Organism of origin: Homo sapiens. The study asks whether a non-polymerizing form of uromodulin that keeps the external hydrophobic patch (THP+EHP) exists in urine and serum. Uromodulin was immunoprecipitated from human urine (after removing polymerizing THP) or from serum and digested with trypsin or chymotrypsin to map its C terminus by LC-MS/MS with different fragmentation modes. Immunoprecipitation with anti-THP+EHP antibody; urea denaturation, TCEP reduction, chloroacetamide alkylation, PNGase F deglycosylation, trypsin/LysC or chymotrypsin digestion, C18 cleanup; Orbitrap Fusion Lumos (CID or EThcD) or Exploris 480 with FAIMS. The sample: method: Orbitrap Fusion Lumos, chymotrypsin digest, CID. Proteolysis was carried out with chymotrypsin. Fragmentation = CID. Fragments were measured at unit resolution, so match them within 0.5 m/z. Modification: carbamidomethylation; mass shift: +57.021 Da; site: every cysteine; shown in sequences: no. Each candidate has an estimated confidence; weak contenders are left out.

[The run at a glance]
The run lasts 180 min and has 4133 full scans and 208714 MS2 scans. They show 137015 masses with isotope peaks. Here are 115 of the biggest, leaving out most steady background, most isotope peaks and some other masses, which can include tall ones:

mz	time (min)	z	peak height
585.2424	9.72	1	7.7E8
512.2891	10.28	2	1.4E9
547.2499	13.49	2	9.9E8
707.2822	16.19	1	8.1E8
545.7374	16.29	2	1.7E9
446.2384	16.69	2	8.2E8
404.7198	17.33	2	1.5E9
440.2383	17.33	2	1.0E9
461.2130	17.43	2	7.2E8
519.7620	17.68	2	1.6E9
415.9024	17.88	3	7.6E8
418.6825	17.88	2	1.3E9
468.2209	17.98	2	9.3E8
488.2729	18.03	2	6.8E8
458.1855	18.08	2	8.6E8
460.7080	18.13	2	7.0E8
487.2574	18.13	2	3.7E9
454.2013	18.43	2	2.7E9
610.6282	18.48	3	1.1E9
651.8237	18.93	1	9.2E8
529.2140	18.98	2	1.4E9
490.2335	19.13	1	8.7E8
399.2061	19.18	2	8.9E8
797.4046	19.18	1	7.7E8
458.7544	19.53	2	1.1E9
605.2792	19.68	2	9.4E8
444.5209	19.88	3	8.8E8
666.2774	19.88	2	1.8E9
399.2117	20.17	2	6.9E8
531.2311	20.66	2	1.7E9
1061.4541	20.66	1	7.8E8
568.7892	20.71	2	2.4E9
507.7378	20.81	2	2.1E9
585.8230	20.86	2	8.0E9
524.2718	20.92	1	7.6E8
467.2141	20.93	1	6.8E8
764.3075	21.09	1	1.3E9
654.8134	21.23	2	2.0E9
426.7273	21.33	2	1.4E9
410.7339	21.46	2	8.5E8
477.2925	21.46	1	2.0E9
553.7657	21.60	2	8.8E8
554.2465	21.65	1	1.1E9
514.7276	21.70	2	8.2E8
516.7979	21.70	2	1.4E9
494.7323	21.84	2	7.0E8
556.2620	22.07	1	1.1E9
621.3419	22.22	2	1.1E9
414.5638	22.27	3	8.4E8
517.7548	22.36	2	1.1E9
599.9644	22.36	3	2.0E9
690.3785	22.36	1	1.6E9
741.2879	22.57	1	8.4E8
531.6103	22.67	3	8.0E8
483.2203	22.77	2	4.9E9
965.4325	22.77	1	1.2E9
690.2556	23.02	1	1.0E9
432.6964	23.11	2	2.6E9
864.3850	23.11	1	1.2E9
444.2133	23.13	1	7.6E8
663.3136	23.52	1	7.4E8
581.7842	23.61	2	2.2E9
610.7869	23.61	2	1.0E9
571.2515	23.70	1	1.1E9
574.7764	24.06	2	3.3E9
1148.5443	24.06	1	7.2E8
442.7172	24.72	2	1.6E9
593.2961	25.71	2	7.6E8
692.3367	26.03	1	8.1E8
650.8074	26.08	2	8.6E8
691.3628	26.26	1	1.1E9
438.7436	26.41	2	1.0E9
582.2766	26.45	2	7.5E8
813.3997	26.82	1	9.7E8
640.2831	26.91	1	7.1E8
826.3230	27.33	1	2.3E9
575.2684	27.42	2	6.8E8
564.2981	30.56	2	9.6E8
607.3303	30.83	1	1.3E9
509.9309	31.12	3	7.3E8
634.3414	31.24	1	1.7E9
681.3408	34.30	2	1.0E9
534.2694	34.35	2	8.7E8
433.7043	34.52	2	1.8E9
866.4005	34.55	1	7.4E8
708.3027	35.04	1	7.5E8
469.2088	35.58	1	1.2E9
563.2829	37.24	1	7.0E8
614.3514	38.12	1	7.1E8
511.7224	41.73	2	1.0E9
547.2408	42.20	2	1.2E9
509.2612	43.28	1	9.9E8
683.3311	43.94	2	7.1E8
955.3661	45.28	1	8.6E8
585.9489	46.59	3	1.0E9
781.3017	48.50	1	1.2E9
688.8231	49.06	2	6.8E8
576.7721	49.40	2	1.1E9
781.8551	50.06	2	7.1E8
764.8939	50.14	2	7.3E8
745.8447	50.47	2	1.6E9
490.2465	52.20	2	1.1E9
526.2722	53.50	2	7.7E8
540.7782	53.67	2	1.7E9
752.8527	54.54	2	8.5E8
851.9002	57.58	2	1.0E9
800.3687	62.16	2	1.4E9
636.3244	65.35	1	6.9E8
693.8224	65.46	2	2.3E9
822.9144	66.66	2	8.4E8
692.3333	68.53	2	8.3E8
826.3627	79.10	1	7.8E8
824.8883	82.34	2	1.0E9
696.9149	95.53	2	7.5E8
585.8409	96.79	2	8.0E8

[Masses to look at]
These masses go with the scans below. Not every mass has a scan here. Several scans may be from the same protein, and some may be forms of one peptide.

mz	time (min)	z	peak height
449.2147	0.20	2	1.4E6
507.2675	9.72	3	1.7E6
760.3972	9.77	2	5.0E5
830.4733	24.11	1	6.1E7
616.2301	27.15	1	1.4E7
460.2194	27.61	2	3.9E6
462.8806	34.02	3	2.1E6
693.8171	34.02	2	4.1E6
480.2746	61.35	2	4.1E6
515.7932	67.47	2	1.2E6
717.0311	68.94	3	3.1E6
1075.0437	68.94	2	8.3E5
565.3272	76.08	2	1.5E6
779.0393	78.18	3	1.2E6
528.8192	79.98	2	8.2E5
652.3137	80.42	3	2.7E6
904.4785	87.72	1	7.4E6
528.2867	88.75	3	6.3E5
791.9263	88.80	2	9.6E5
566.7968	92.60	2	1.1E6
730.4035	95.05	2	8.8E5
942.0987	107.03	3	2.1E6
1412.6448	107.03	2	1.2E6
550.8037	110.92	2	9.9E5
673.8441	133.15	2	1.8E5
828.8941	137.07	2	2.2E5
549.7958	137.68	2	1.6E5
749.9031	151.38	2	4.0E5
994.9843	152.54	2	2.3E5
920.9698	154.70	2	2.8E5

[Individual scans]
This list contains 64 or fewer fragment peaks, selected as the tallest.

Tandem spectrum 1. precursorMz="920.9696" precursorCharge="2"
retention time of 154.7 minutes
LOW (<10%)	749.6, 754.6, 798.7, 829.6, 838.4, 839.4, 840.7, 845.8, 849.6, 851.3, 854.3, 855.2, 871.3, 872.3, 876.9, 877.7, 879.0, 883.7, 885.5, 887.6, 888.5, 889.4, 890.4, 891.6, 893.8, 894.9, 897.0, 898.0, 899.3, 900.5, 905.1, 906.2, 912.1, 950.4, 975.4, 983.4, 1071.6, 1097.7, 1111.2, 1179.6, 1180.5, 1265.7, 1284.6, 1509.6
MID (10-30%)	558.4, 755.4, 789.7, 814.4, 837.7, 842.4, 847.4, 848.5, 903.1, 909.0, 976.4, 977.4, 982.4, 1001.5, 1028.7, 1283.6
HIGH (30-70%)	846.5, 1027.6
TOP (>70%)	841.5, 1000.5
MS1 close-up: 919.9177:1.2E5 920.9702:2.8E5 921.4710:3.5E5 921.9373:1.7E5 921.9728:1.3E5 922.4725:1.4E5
Interpreted peaks:
558.4 y5
814.4 b8
841.5 y8
842.4 y8 iso1
912.1 precursor-18^2
982.4 b9-18
1000.5 b9
1001.5 b9 iso1
1027.6 y9
1028.7 y9 iso1
1265.7 b12-18
1283.6 b12
1284.6 b12 iso1
Proposed sequence: EALTQAEAWPSVPTDLL
ID confidence: fairly high, 90%
Protein: Galectin-3-binding protein (LGALS3BP, Q08380)

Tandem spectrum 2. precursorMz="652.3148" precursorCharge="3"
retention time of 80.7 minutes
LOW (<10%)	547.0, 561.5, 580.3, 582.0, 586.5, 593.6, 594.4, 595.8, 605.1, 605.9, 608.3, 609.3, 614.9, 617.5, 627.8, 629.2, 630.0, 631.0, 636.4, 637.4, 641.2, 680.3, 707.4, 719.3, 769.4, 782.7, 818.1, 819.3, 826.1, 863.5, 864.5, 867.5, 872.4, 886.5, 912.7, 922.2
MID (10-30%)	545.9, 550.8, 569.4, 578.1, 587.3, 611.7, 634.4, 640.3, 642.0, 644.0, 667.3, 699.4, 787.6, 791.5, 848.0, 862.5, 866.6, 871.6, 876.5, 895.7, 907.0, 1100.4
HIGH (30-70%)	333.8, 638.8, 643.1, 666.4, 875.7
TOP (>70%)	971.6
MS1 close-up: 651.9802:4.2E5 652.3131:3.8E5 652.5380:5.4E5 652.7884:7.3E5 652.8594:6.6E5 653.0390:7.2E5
Interpreted peaks: -
Proposed sequence: unassigned

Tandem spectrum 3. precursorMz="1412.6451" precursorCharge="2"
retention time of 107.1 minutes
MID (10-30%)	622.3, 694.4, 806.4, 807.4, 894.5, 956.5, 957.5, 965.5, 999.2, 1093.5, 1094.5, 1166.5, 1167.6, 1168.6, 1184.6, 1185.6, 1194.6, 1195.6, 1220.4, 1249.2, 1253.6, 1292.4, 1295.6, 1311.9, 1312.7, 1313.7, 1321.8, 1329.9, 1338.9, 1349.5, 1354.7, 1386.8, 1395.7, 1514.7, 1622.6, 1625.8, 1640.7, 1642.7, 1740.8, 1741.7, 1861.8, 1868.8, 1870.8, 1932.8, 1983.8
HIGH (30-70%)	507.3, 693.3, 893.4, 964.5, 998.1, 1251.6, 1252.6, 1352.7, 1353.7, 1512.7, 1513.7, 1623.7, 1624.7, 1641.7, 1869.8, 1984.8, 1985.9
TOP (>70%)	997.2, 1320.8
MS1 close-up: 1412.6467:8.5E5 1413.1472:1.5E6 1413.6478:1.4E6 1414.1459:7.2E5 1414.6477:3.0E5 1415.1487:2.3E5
Interpreted peaks:
507.3 y4
622.3 y5
693.3 y6
694.4 y6 iso1
806.4 y7
807.4 y7 iso1
893.4 y8
894.5 y8 iso1
956.5 b10
964.5 y9
965.5 y9 iso1
1093.5 y10
1094.5 y10 iso1
1166.5 b12-18
1167.6 b12-17
1168.6 b12-17 iso1
1184.6 b12
1194.6 y11
1195.6 y11 iso1
1251.6 y12
1295.6 b13-17
1352.7 y13
1353.7 y13 iso1
1512.7 y14
1623.7 y15-17
1640.7 y15
1868.8 y17
1983.8 y18
Proposed sequence: GQGSGPIMLDEVQCTGTEASLADCKSL
ID confidence: high, 99%
Protein: Galectin-3-binding protein (LGALS3BP, Q08380)

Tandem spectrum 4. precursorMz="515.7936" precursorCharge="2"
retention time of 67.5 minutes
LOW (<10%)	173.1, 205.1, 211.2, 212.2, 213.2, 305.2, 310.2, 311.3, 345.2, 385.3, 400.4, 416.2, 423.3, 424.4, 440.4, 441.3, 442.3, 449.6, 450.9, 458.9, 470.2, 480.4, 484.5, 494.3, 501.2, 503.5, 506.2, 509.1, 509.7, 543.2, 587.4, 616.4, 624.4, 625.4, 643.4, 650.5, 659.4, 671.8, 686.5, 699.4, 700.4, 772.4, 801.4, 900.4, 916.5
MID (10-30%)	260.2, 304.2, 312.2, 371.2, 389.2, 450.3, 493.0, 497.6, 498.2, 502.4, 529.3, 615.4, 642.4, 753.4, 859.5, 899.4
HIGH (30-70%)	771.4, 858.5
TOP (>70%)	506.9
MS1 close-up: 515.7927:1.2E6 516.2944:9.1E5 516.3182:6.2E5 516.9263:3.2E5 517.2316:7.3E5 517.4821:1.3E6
Interpreted peaks:
173.1 b2
212.2 b3-18
260.2 y2
345.2 b4
371.2 y3-18
389.2 y3
416.2 b5
450.3 b9^2
480.4 y9^2
502.4 y4
503.5 y4 iso1
506.9 precursor-18^2
529.3 b6
615.4 y5
616.4 y5 iso1
624.4 b7-18
625.4 b7-18 iso1
642.4 b7
643.4 b7 iso1
686.5 y6
753.4 b8-18
771.4 b8
772.4 b8 iso1
801.4 y7
858.5 y8
859.5 y8 iso1
899.4 b9
900.4 b9 iso1
Proposed sequence: ATGDALLEKL
ID confidence: high, 99%
Protein: Galectin-3-binding protein (LGALS3BP, Q08380)

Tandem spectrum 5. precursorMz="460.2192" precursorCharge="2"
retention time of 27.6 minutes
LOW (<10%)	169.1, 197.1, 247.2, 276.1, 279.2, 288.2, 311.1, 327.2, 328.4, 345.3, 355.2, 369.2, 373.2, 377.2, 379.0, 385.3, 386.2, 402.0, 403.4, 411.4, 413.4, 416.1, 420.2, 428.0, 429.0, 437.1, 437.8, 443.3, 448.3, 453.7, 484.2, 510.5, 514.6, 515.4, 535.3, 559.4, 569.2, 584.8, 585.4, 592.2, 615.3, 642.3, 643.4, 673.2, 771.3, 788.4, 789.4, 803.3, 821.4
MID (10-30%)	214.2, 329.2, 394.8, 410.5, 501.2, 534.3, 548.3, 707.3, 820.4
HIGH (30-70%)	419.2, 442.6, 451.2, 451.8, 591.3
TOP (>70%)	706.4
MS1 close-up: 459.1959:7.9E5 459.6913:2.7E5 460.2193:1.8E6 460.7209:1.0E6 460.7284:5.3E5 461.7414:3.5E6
Interpreted peaks:
197.1 b2-17
214.2 b2
288.2 y2
311.1 b3-18
329.2 b3
369.2 b4-17
386.2 b4
394.8 b7^2
419.2 y3
420.2 y3 iso1
451.2 precursor-18^2
484.2 b5-17
501.2 b5
534.3 y4
535.3 y4 iso1
591.3 y5
592.2 y5 iso1
615.3 b6-17
706.4 y6
707.3 y6 iso1
771.3 b7-17
788.4 b7
789.4 b7 iso1
803.3 y7-17
820.4 y7
821.4 y7 iso1
Proposed sequence: VNDGDMRL
ID confidence: high, 99%
Protein: Galectin-3-binding protein (LGALS3BP, Q08380)

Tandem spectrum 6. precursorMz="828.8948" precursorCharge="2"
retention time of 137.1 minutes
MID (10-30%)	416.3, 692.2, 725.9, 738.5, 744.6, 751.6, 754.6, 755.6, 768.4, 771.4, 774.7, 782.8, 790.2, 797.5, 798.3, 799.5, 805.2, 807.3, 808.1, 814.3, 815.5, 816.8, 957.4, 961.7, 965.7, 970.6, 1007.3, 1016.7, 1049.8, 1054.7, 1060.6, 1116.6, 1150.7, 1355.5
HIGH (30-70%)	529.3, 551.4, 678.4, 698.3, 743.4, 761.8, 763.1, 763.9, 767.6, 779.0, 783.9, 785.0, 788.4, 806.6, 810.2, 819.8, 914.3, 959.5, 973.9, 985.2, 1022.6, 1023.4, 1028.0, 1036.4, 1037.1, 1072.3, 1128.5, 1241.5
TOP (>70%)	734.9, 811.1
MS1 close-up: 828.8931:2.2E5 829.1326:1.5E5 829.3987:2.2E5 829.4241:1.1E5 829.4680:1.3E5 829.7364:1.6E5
Interpreted peaks:
416.3 y5
529.3 y6
698.3 b6
743.4 y8
819.8 precursor-18^2
914.3 b8
959.5 y10
1128.5 b10
1241.5 b11
1355.5 b13
Proposed sequence: M(ox)YSDGQSETILGGLGL
ID confidence: fairly high, 90%
Protein: Aflatoxin B1 aldehyde reductase member 2 (AKR7A2, O43488)

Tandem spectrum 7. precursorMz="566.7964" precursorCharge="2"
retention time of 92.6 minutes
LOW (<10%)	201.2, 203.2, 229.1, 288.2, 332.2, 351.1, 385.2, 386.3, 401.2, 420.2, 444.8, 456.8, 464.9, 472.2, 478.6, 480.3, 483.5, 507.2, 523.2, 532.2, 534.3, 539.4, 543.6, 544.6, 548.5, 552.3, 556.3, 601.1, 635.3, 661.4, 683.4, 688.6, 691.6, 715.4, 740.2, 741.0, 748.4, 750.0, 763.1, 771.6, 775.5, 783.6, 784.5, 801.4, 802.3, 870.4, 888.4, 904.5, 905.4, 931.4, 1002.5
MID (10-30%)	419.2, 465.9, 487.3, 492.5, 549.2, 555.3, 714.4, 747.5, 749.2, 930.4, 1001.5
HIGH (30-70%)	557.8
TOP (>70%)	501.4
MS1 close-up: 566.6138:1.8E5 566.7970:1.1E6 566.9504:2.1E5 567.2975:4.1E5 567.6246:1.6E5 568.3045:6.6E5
Interpreted peaks:
201.2 a2
203.2 y2
229.1 b2
288.2 a3
332.2 y3
419.2 y4
420.2 y4 iso1
465.9 b8^2
472.2 b4
501.4 b9^2
557.8 precursor-18^2
661.4 y6
714.4 b6
715.4 b6 iso1
801.4 b7
802.3 b7 iso1
904.5 y8
905.4 y8 iso1
930.4 b8
931.4 b8 iso1
1001.5 b9
1002.5 b9 iso1
Proposed sequence: DLSRELSEAL
ID confidence: high, 99%
Protein: Galectin-3-binding protein (LGALS3BP, Q08380)

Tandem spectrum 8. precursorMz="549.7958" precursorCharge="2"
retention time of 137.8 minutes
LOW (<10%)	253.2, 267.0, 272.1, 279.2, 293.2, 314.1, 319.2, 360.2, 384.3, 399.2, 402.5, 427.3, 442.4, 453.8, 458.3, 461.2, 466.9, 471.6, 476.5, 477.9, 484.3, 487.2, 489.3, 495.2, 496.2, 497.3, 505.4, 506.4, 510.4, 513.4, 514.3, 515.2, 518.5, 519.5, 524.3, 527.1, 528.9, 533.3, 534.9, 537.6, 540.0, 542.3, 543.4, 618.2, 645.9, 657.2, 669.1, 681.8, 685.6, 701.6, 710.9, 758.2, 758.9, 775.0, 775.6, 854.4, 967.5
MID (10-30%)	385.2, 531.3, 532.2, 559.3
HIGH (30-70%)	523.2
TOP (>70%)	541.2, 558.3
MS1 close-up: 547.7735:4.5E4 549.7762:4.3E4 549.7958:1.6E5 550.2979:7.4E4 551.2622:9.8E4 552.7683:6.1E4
Interpreted peaks:
461.2 y4
523.2 b5-18
524.3 b5-18 iso1
558.3 y5
559.3 y5 iso1
854.4 b8
967.5 b9
Proposed sequence: AWPSVPTDLL
ID confidence: high, 99%
Protein: Galectin-3-binding protein (LGALS3BP, Q08380)

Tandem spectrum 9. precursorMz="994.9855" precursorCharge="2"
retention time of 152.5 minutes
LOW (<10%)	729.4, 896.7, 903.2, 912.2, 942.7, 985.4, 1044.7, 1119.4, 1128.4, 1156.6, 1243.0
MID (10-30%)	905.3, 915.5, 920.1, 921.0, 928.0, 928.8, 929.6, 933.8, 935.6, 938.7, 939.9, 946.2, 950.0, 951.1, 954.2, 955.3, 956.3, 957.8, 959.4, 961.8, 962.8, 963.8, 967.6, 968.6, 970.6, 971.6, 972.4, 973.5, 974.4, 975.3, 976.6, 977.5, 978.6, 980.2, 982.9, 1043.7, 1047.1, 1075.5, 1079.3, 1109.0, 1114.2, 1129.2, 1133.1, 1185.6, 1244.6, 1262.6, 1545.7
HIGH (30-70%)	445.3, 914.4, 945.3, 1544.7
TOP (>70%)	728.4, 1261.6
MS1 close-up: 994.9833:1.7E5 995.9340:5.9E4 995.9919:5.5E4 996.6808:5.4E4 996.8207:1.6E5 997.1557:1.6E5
Interpreted peaks:
445.3 y4
728.4 y7
729.4 y7 iso1
914.4 y8
915.5 y8 iso1
985.4 y9
1075.5 b10
1185.6 y11
1244.6 b11-17
1261.6 b11
1262.6 b11 iso1
1544.7 b14
1545.7 b14 iso1
Proposed sequence: NFEALTQAEAWPSVPTDL
ID confidence: fairly high, 90%
Protein: Galectin-3-binding protein (LGALS3BP, Q08380)

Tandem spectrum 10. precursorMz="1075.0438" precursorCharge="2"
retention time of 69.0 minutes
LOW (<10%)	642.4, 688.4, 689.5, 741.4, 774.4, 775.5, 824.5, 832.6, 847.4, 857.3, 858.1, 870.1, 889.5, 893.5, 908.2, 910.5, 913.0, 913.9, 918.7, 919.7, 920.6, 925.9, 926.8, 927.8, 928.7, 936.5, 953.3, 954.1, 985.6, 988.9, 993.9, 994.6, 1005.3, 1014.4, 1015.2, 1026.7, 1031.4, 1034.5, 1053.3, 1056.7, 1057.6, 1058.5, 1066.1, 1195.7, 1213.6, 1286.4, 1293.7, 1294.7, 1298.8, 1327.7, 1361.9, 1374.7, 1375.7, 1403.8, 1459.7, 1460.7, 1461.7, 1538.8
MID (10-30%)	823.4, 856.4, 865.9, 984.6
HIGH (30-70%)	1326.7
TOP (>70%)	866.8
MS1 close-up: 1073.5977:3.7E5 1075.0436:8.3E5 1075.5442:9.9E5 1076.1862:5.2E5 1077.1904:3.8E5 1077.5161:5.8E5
Interpreted peaks:
642.4 b5
741.4 b6
823.4 y7
824.5 y7 iso1
856.4 b7
857.3 b7 iso1
865.9 y15-18^2
936.5 y8
984.6 b8
985.6 b8 iso1
1057.6 a9
1213.6 b10
1293.7 y11
1294.7 y11 iso1
1298.8 a11
1326.7 b11
1327.7 b11 iso1
1538.8 b13
Proposed sequence: RDEIQVN(deam)KTQIPDTVTQY
ID confidence: fairly high, 95%
Protein: Amino acid transporter heavy chain SLC3A1 (SLC3A1, Q07837)

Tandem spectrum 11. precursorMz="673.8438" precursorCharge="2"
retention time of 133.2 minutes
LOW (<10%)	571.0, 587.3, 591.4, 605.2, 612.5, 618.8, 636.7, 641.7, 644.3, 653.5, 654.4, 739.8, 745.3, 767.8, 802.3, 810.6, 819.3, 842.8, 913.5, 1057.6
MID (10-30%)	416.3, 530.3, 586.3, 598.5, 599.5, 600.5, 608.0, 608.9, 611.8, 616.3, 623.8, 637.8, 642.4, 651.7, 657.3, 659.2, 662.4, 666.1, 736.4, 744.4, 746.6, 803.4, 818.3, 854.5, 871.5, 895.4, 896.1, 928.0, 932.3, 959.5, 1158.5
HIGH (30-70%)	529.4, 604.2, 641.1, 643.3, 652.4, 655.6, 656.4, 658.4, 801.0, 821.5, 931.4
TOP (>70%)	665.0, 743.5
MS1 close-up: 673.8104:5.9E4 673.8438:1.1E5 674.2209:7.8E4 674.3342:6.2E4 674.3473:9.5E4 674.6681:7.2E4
Relative to scan 6, this peptide measures about 310.10 Da lighter. Recurring here: that scan's y5, y6, y8 and y10. Moved by the same mass: scan 6's b8 to 604.2 (b6 here), b10 to 818.3 (b8 here), b11 to 931.4 (b9 here).
Interpreted peaks:
416.3 y5
529.4 y6
530.3 y6 iso1
586.3 b6-18
604.2 b6
605.2 b6 iso1
642.4 y7
665.0 precursor-18^2
743.5 y8
744.4 y8 iso1
818.3 b8
819.3 b8 iso1
854.5 y9-18
913.5 b9-18
931.4 b9
932.3 b9 iso1
959.5 y10
1158.5 b12
Proposed sequence: SDGQSETILGGLGL
ID confidence: fairly high, 90%
Protein: Aflatoxin B1 aldehyde reductase member 2 (AKR7A2, O43488) (or a close relative)

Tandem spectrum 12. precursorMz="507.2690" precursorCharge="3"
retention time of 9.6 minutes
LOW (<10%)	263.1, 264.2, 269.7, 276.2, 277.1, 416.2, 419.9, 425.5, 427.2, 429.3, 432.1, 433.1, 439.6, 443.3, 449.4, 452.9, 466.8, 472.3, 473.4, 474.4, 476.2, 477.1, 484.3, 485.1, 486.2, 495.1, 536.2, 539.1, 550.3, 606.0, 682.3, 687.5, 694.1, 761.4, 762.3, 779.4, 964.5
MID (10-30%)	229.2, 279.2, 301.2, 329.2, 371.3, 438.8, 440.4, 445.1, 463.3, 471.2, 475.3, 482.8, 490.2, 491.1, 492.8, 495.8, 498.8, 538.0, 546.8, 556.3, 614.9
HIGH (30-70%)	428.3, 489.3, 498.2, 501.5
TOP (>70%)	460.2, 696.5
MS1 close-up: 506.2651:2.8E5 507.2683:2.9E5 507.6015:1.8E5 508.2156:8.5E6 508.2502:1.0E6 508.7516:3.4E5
Interpreted peaks:
229.2 y6^3
329.2 y9^3
371.3 y7^2
428.3 y4
429.3 y4 iso1
449.4 b12^3
482.8 b8^2
492.8 y9^2
501.5 precursor-18^3
536.2 b4
546.8 b9^2
550.3 y10^2
556.3 y5
614.9 y11^2
687.5 y12-18^2
696.5 y12^2
761.4 b6-18
779.4 b6
964.5 b8
Proposed sequence: KYEDKDGKQPVGR
ID confidence: high, 99%
Protein: Aflatoxin B1 aldehyde reductase member 2 (AKR7A2, O43488) (or a close relative)

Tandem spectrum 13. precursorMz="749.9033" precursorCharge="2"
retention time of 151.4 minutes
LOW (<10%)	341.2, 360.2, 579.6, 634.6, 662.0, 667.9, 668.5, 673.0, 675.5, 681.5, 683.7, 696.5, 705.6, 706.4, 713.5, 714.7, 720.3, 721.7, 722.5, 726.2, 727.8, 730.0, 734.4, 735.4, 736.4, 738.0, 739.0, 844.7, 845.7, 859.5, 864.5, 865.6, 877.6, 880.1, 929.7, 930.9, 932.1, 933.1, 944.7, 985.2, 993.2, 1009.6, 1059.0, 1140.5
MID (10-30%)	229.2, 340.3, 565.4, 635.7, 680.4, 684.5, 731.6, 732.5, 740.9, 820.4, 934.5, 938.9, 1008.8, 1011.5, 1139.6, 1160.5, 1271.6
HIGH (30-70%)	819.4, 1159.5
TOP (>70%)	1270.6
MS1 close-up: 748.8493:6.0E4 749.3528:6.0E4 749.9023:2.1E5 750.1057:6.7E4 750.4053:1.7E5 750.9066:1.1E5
Interpreted peaks:
229.2 y2
340.3 b3
360.2 y3
565.4 b5
680.4 b6
681.5 b6 iso1
722.5 y6
740.9 precursor-18^2
819.4 y7
820.4 y7 iso1
864.5 b8
934.5 y8
1011.5 b9
1139.6 b10
1140.5 b10 iso1
1159.5 y10
1160.5 y10 iso1
1270.6 b11
1271.6 b11 iso1
Proposed sequence: ILLPQDPSFQMPL
ID confidence: high, 99%
Protein: Galectin-3-binding protein (LGALS3BP, Q08380)

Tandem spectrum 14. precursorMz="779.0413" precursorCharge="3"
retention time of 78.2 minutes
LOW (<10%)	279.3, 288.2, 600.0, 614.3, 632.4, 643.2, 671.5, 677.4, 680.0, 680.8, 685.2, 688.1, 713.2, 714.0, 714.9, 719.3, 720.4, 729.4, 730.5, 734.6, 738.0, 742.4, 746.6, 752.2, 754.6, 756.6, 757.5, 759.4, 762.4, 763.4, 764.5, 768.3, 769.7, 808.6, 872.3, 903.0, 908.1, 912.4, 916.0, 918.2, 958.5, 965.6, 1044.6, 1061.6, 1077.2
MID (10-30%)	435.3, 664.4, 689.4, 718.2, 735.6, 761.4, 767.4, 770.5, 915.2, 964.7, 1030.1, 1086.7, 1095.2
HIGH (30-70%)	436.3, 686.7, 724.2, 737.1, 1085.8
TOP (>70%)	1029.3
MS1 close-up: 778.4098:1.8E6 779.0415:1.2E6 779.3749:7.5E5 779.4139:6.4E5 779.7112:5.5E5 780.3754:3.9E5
Interpreted peaks:
279.3 y2
614.3 b6-18
632.4 b6
686.7 b20^3
718.2 y14^2 or b21-18^3
720.4 y6
724.2 b21^3
735.6 b15-18^2
915.2 b18^2
964.7 b19^2
1029.3 b20^2
1061.6 y20^2
1085.8 b21^2
Proposed sequence: VNDGDMRLADGGATNQGRVEIF
ID confidence: low, 55%
Protein: Galectin-3-binding protein (LGALS3BP, Q08380), if the peptide is right

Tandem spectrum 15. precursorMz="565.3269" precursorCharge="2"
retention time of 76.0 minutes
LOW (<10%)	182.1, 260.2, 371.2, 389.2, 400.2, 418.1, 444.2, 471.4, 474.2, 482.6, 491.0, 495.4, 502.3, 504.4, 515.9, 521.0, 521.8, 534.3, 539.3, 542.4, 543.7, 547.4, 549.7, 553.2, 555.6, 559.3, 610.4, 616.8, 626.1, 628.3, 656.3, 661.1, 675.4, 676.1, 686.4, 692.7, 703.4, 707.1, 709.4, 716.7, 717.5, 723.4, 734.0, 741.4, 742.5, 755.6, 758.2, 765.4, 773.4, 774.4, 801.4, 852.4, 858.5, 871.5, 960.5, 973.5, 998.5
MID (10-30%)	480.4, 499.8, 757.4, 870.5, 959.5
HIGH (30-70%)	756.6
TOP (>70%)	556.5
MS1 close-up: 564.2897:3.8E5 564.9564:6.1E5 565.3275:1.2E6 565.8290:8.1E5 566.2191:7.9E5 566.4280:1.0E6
Compared with scan 4, this peptide measures about 99.07 Da heavier. The peaks in common include scan 4's y2, y3, y4, y6, y7, y8 and y9^2. Shifted by that mass: scan 4's b4 to 444.2 (b5 here), b6 to 628.3 (b7 here), b7 to 741.4 (b8 here), b8 to 870.5 (b9 here), b9 to 998.5 (b10 here).
Interpreted peaks:
260.2 y2
371.2 y3-18
389.2 y3
444.2 b5
480.4 y9^2
499.8 b10^2
502.3 y4
556.5 precursor-18^2
610.4 b7-18
628.3 b7
686.4 y6
723.4 b8-18
741.4 b8
742.5 b8 iso1
801.4 y7
852.4 b9-18
858.5 y8
870.5 b9
871.5 b9 iso1
959.5 y9
960.5 y9 iso1
998.5 b10
Proposed sequence: VATGDALLEKL
ID confidence: high, 99%
Protein: Galectin-3-binding protein (LGALS3BP, Q08380)

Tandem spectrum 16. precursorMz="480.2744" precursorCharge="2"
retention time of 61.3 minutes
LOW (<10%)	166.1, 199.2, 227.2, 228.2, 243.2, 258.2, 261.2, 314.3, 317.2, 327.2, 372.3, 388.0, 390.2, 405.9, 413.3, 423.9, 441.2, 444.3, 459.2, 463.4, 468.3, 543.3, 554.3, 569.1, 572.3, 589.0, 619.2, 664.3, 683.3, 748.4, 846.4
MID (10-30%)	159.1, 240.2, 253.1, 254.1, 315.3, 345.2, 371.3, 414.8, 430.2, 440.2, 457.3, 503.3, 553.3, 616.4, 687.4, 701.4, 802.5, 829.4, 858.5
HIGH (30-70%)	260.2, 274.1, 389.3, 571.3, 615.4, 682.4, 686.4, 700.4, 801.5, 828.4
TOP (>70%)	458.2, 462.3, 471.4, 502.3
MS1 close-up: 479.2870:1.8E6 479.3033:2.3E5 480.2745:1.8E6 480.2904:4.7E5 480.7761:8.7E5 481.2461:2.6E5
Against scan 4, the neutral mass is about 71.04 Da lighter. Recurring here: that scan's y2, y3, y4, y5, y6, y7 and y8. Moved by the same mass: scan 4's b4 to 274.1 (b3 here), b5 to 345.2 (b4 here), b6 to 458.2 (b5 here), b7 to 571.3 (b6 here), b8 to 700.4 (b7 here).
Interpreted peaks:
159.1 b2
243.2 y2-17
260.2 y2
274.1 b3
317.2 a4
327.2 b4-18
345.2 b4
371.3 y3-18
389.3 y3
390.2 y3 iso1
414.8 b8^2
430.2 a5 or y8^2
440.2 b5-18
441.2 b5-18 iso1
458.2 b5
459.2 b5 iso1
471.4 precursor-18^2
502.3 y4
503.3 y4 iso1
543.3 a6
553.3 b6-18
554.3 b6-18 iso1
571.3 b6
572.3 b6 iso1
615.4 y5
616.4 y5 iso1
682.4 b7-18
683.3 b7-18 iso1
686.4 y6
687.4 y6 iso1
700.4 b7
701.4 b7 iso1
801.5 y7
802.5 y7 iso1
828.4 b8
829.4 b8 iso1
858.5 y8
Proposed sequence: TGDALLEKL
ID confidence: high, 99%
Protein: Galectin-3-binding protein (LGALS3BP, Q08380)

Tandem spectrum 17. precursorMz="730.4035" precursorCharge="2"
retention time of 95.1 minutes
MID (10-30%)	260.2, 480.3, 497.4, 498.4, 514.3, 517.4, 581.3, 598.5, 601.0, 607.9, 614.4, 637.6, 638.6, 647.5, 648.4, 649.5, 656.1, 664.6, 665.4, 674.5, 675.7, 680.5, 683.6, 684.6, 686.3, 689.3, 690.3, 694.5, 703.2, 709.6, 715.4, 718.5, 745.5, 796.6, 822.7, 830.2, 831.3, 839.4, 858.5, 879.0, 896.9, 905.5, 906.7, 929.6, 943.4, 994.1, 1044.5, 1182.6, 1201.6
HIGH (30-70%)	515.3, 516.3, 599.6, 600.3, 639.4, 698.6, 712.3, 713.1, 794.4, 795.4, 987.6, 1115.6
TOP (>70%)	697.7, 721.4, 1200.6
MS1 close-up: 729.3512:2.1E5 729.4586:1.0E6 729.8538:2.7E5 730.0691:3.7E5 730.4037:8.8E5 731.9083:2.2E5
Interpreted peaks:
260.2 y2
517.4 y5
607.9 y11^2
715.4 b7
721.4 precursor-18^2
745.5 y7
830.2 b8
858.5 y8
943.4 b9
987.6 y9
1044.5 b10
1115.6 y10
1182.6 b12-18
1200.6 b12
1201.6 b12 iso1
Proposed sequence: GSTVQEIDLTGVKL
ID confidence: high, 99%
Protein: Isochorismatase domain-containing protein 1 (ISOC1, Q96CN7)

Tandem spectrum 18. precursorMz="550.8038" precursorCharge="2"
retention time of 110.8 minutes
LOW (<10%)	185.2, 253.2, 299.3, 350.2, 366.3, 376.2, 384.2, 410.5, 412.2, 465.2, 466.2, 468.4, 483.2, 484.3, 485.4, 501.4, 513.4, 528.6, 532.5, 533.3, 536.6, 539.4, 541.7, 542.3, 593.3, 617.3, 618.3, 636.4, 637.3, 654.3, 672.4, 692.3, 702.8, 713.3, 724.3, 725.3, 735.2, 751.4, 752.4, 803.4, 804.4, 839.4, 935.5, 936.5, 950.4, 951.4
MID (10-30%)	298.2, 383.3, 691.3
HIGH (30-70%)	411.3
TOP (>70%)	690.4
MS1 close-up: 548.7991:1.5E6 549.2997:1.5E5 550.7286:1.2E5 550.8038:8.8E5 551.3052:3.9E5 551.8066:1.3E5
Interpreted peaks:
185.2 b2
298.2 b3
350.2 y3
383.3 a4
411.3 b4
412.2 b4 iso1
465.2 y4
466.2 y4 iso1
541.7 precursor-18^2
636.4 b6
637.3 b6 iso1
690.4 y6
691.3 y6 iso1
751.4 b7
752.4 b7 iso1
803.4 y7
804.4 y7 iso1
935.5 b9
936.5 b9 iso1
Proposed sequence: AILLPQDPSF
ID confidence: high, 99%
Protein: Galectin-3-binding protein (LGALS3BP, Q08380)

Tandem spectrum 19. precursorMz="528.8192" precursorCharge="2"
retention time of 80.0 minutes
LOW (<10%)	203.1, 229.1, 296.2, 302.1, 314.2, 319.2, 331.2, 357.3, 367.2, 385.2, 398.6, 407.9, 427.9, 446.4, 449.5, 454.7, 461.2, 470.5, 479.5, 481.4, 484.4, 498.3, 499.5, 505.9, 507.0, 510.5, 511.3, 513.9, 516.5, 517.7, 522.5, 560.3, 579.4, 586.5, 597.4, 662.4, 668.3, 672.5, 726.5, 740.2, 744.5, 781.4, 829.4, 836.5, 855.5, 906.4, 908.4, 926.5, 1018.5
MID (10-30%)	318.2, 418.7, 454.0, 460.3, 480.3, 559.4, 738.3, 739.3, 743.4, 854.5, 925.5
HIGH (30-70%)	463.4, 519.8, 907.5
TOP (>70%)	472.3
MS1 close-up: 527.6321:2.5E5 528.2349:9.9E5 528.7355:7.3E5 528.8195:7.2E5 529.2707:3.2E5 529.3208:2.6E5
Interpreted peaks:
203.1 y2
296.2 b3-18
331.2 y3
357.3 a4
367.2 b4-18
385.2 b4
460.3 y4
461.2 y4 iso1
463.4 b9^2
480.3 b5-18
481.4 b5-18 iso1
498.3 b5
519.8 precursor-18^2
559.4 y5
560.3 y5 iso1
579.4 b6-18
597.4 b6
672.5 y6
743.4 y7
744.5 y7 iso1
836.5 b8-18
854.5 b8
855.5 b8 iso1
907.5 b9-18
908.4 b9-18 iso1
925.5 b9
926.5 b9 iso1
Proposed sequence: EAIALVEKAL
ID confidence: high, 99%
Protein: Aflatoxin B1 aldehyde reductase member 2 (AKR7A2, O43488)

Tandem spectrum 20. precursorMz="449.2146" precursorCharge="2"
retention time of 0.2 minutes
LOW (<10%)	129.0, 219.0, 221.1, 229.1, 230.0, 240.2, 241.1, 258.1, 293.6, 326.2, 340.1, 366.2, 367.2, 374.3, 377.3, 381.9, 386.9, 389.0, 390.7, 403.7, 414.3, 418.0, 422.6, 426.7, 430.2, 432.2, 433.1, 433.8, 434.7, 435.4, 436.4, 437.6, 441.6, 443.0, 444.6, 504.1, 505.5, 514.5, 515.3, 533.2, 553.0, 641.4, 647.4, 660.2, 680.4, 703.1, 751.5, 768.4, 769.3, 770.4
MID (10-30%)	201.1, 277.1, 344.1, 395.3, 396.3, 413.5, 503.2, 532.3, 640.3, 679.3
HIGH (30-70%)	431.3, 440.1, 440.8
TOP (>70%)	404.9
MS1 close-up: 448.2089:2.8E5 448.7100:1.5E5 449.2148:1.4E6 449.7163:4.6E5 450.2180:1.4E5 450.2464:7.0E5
Interpreted peaks:
201.1 y2-18
219.0 y2
240.2 b2-18
258.1 b2
340.1 b5^2
366.2 y3
395.3 b3
404.9 b6^2
440.1 precursor-18^2
503.2 y4
504.1 y4 iso1
532.3 b4
533.2 b4 iso1
640.3 y5
641.4 y5 iso1
679.3 b5
769.3 y6
770.4 y6 iso1
Proposed sequence: KEHHFEA
ID confidence: high, 99%
Protein: Aflatoxin B1 aldehyde reductase member 2 (AKR7A2, O43488)

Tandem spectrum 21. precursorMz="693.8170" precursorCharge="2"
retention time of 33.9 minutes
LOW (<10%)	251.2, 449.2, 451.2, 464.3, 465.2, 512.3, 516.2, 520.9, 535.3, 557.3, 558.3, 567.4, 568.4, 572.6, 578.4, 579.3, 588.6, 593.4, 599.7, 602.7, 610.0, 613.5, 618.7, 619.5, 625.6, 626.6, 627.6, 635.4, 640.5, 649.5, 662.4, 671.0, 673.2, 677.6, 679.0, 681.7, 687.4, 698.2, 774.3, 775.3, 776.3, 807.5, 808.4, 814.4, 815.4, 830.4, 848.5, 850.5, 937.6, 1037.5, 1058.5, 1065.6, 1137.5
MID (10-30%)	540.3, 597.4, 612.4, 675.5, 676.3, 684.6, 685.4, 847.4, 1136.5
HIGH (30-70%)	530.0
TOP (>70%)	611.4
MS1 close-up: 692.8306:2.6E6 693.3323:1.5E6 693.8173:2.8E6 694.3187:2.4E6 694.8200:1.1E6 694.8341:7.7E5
Interpreted peaks:
251.2 b2
530.0 b9^2
540.3 y4
611.4 b10^2
684.6 precursor-18^2
687.4 b6
847.4 b7
848.5 b7 iso1
1037.5 y8
1058.5 b9
1136.5 y9
1137.5 y9 iso1
Proposed sequence: HLVAHECPNYF
ID confidence: high, 99%
Protein: Aflatoxin B1 aldehyde reductase member 2 (AKR7A2, O43488)

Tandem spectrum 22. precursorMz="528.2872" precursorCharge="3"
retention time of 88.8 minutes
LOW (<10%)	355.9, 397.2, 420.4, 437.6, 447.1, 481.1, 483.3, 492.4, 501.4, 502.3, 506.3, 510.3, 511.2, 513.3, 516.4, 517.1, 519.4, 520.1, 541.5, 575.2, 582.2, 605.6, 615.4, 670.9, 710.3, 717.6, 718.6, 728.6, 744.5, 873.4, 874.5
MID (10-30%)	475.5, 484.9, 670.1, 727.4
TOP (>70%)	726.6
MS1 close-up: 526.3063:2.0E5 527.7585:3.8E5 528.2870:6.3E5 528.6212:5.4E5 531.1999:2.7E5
Interpreted peaks:
420.4 b7^2
475.5 b8-18^2
484.9 b8^2
502.3 y4
541.5 b9^2
615.4 y5
670.1 b11^2
726.6 b12^2
Proposed sequence: RNPDVQEEIKEIL
ID confidence: high, 99%
Protein: Amino acid transporter heavy chain SLC3A1 (SLC3A1, Q07837)

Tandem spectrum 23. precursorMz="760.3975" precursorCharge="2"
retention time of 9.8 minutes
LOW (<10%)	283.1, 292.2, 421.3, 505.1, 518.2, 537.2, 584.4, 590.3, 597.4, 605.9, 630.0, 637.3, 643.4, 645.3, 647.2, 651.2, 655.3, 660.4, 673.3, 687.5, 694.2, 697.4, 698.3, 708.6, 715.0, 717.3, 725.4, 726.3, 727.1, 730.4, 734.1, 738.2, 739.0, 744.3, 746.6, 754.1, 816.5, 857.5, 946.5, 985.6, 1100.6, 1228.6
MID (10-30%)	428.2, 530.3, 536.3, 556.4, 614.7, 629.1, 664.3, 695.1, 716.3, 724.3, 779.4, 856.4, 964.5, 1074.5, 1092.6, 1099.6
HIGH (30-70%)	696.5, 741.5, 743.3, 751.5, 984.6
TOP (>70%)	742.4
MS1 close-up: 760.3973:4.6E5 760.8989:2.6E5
Same neutral mass as scan 12, in a different charge state and at about the same time. Recurring here: that scan's b4, b6, b8, y4, y5, y11^2 and y12^2.
Interpreted peaks:
292.2 b2
421.3 b3
428.2 y4
518.2 b4-18
536.3 b4
537.2 b4 iso1
556.4 y5
614.7 y11^2
647.2 b5-17
664.3 b5
687.5 y12-18^2
696.5 y12^2
741.5 y7
751.5 precursor-18^2
779.4 b6
856.4 y8
857.5 y8 iso1
946.5 b8-18
964.5 b8
984.6 y9
985.6 y9 iso1
1074.5 b9-18
1092.6 b9
1099.6 y10
1100.6 y10 iso1
1228.6 y11
Proposed sequence: KYEDKDGKQPVGR
ID confidence: high, 99%
Protein: Aflatoxin B1 aldehyde reductase member 2 (AKR7A2, O43488) (or a close relative)

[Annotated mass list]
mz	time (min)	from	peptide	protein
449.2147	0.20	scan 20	KEHHFEA	AKR7A2
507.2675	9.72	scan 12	KYEDKDGKQPVGR	AKR7A2 (or a close relative)
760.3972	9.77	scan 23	KYEDKDGKQPVGR	AKR7A2 (or a close relative)
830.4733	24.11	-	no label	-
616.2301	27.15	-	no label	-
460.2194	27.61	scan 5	VNDGDMRL	LGALS3BP
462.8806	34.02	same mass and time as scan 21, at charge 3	HLVAHECPNYF	AKR7A2
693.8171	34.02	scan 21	HLVAHECPNYF	AKR7A2
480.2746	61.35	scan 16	TGDALLEKL	LGALS3BP
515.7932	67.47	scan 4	ATGDALLEKL	LGALS3BP
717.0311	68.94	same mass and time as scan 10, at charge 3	RDEIQVN(deam)KTQIPDTVTQY	SLC3A1
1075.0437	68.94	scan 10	RDEIQVN(deam)KTQIPDTVTQY	SLC3A1
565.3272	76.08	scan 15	VATGDALLEKL	LGALS3BP
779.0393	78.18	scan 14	VNDGDMRLADGGATNQGRVEIF (uncertain)	LGALS3BP, if the peptide is right
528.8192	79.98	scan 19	EAIALVEKAL	AKR7A2
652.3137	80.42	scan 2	no label	-
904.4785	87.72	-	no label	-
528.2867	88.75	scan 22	RNPDVQEEIKEIL	SLC3A1
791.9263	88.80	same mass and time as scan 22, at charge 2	RNPDVQEEIKEIL	SLC3A1
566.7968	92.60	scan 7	DLSRELSEAL	LGALS3BP
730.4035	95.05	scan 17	GSTVQEIDLTGVKL	ISOC1
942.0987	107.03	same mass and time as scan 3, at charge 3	GQGSGPIMLDEVQCTGTEASLADCKSL	LGALS3BP
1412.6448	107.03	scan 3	GQGSGPIMLDEVQCTGTEASLADCKSL	LGALS3BP
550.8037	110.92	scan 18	AILLPQDPSF	LGALS3BP
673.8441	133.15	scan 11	SDGQSETILGGLGL	AKR7A2 (or a close relative)
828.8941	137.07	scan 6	M(ox)YSDGQSETILGGLGL	AKR7A2
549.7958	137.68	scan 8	AWPSVPTDLL	LGALS3BP
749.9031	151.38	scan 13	ILLPQDPSFQMPL	LGALS3BP
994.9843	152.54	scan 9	NFEALTQAEAWPSVPTDL	LGALS3BP
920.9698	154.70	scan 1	EALTQAEAWPSVPTDLL	LGALS3BP

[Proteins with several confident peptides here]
- Scans 1, 3, 4, 5, 7, 8, 9, 13, 15, 16 and 18: 11 peptides of Galectin-3-binding protein (LGALS3BP, Q08380). These scans cover residues 19-26, 80-106, 134-143, 248-261, 268-278 and 286-304 of its 585 residues. Scan 14 may belong here too.
- Scans 6, 11, 12, 19, 20, 21 and 23: 6 peptides of Aflatoxin B1 aldehyde reductase member 2 (AKR7A2, O43488). These scans cover residues 76-91, 238-250, 266-280 and 348-358 of its 359 residues. 2 of the peptides could also come from a close relative.
- Scans 10 and 22: 2 peptides of Amino acid transporter heavy chain SLC3A1 (SLC3A1, Q07837). These scans cover residues 288-300 and 326-343 of its 685 residues.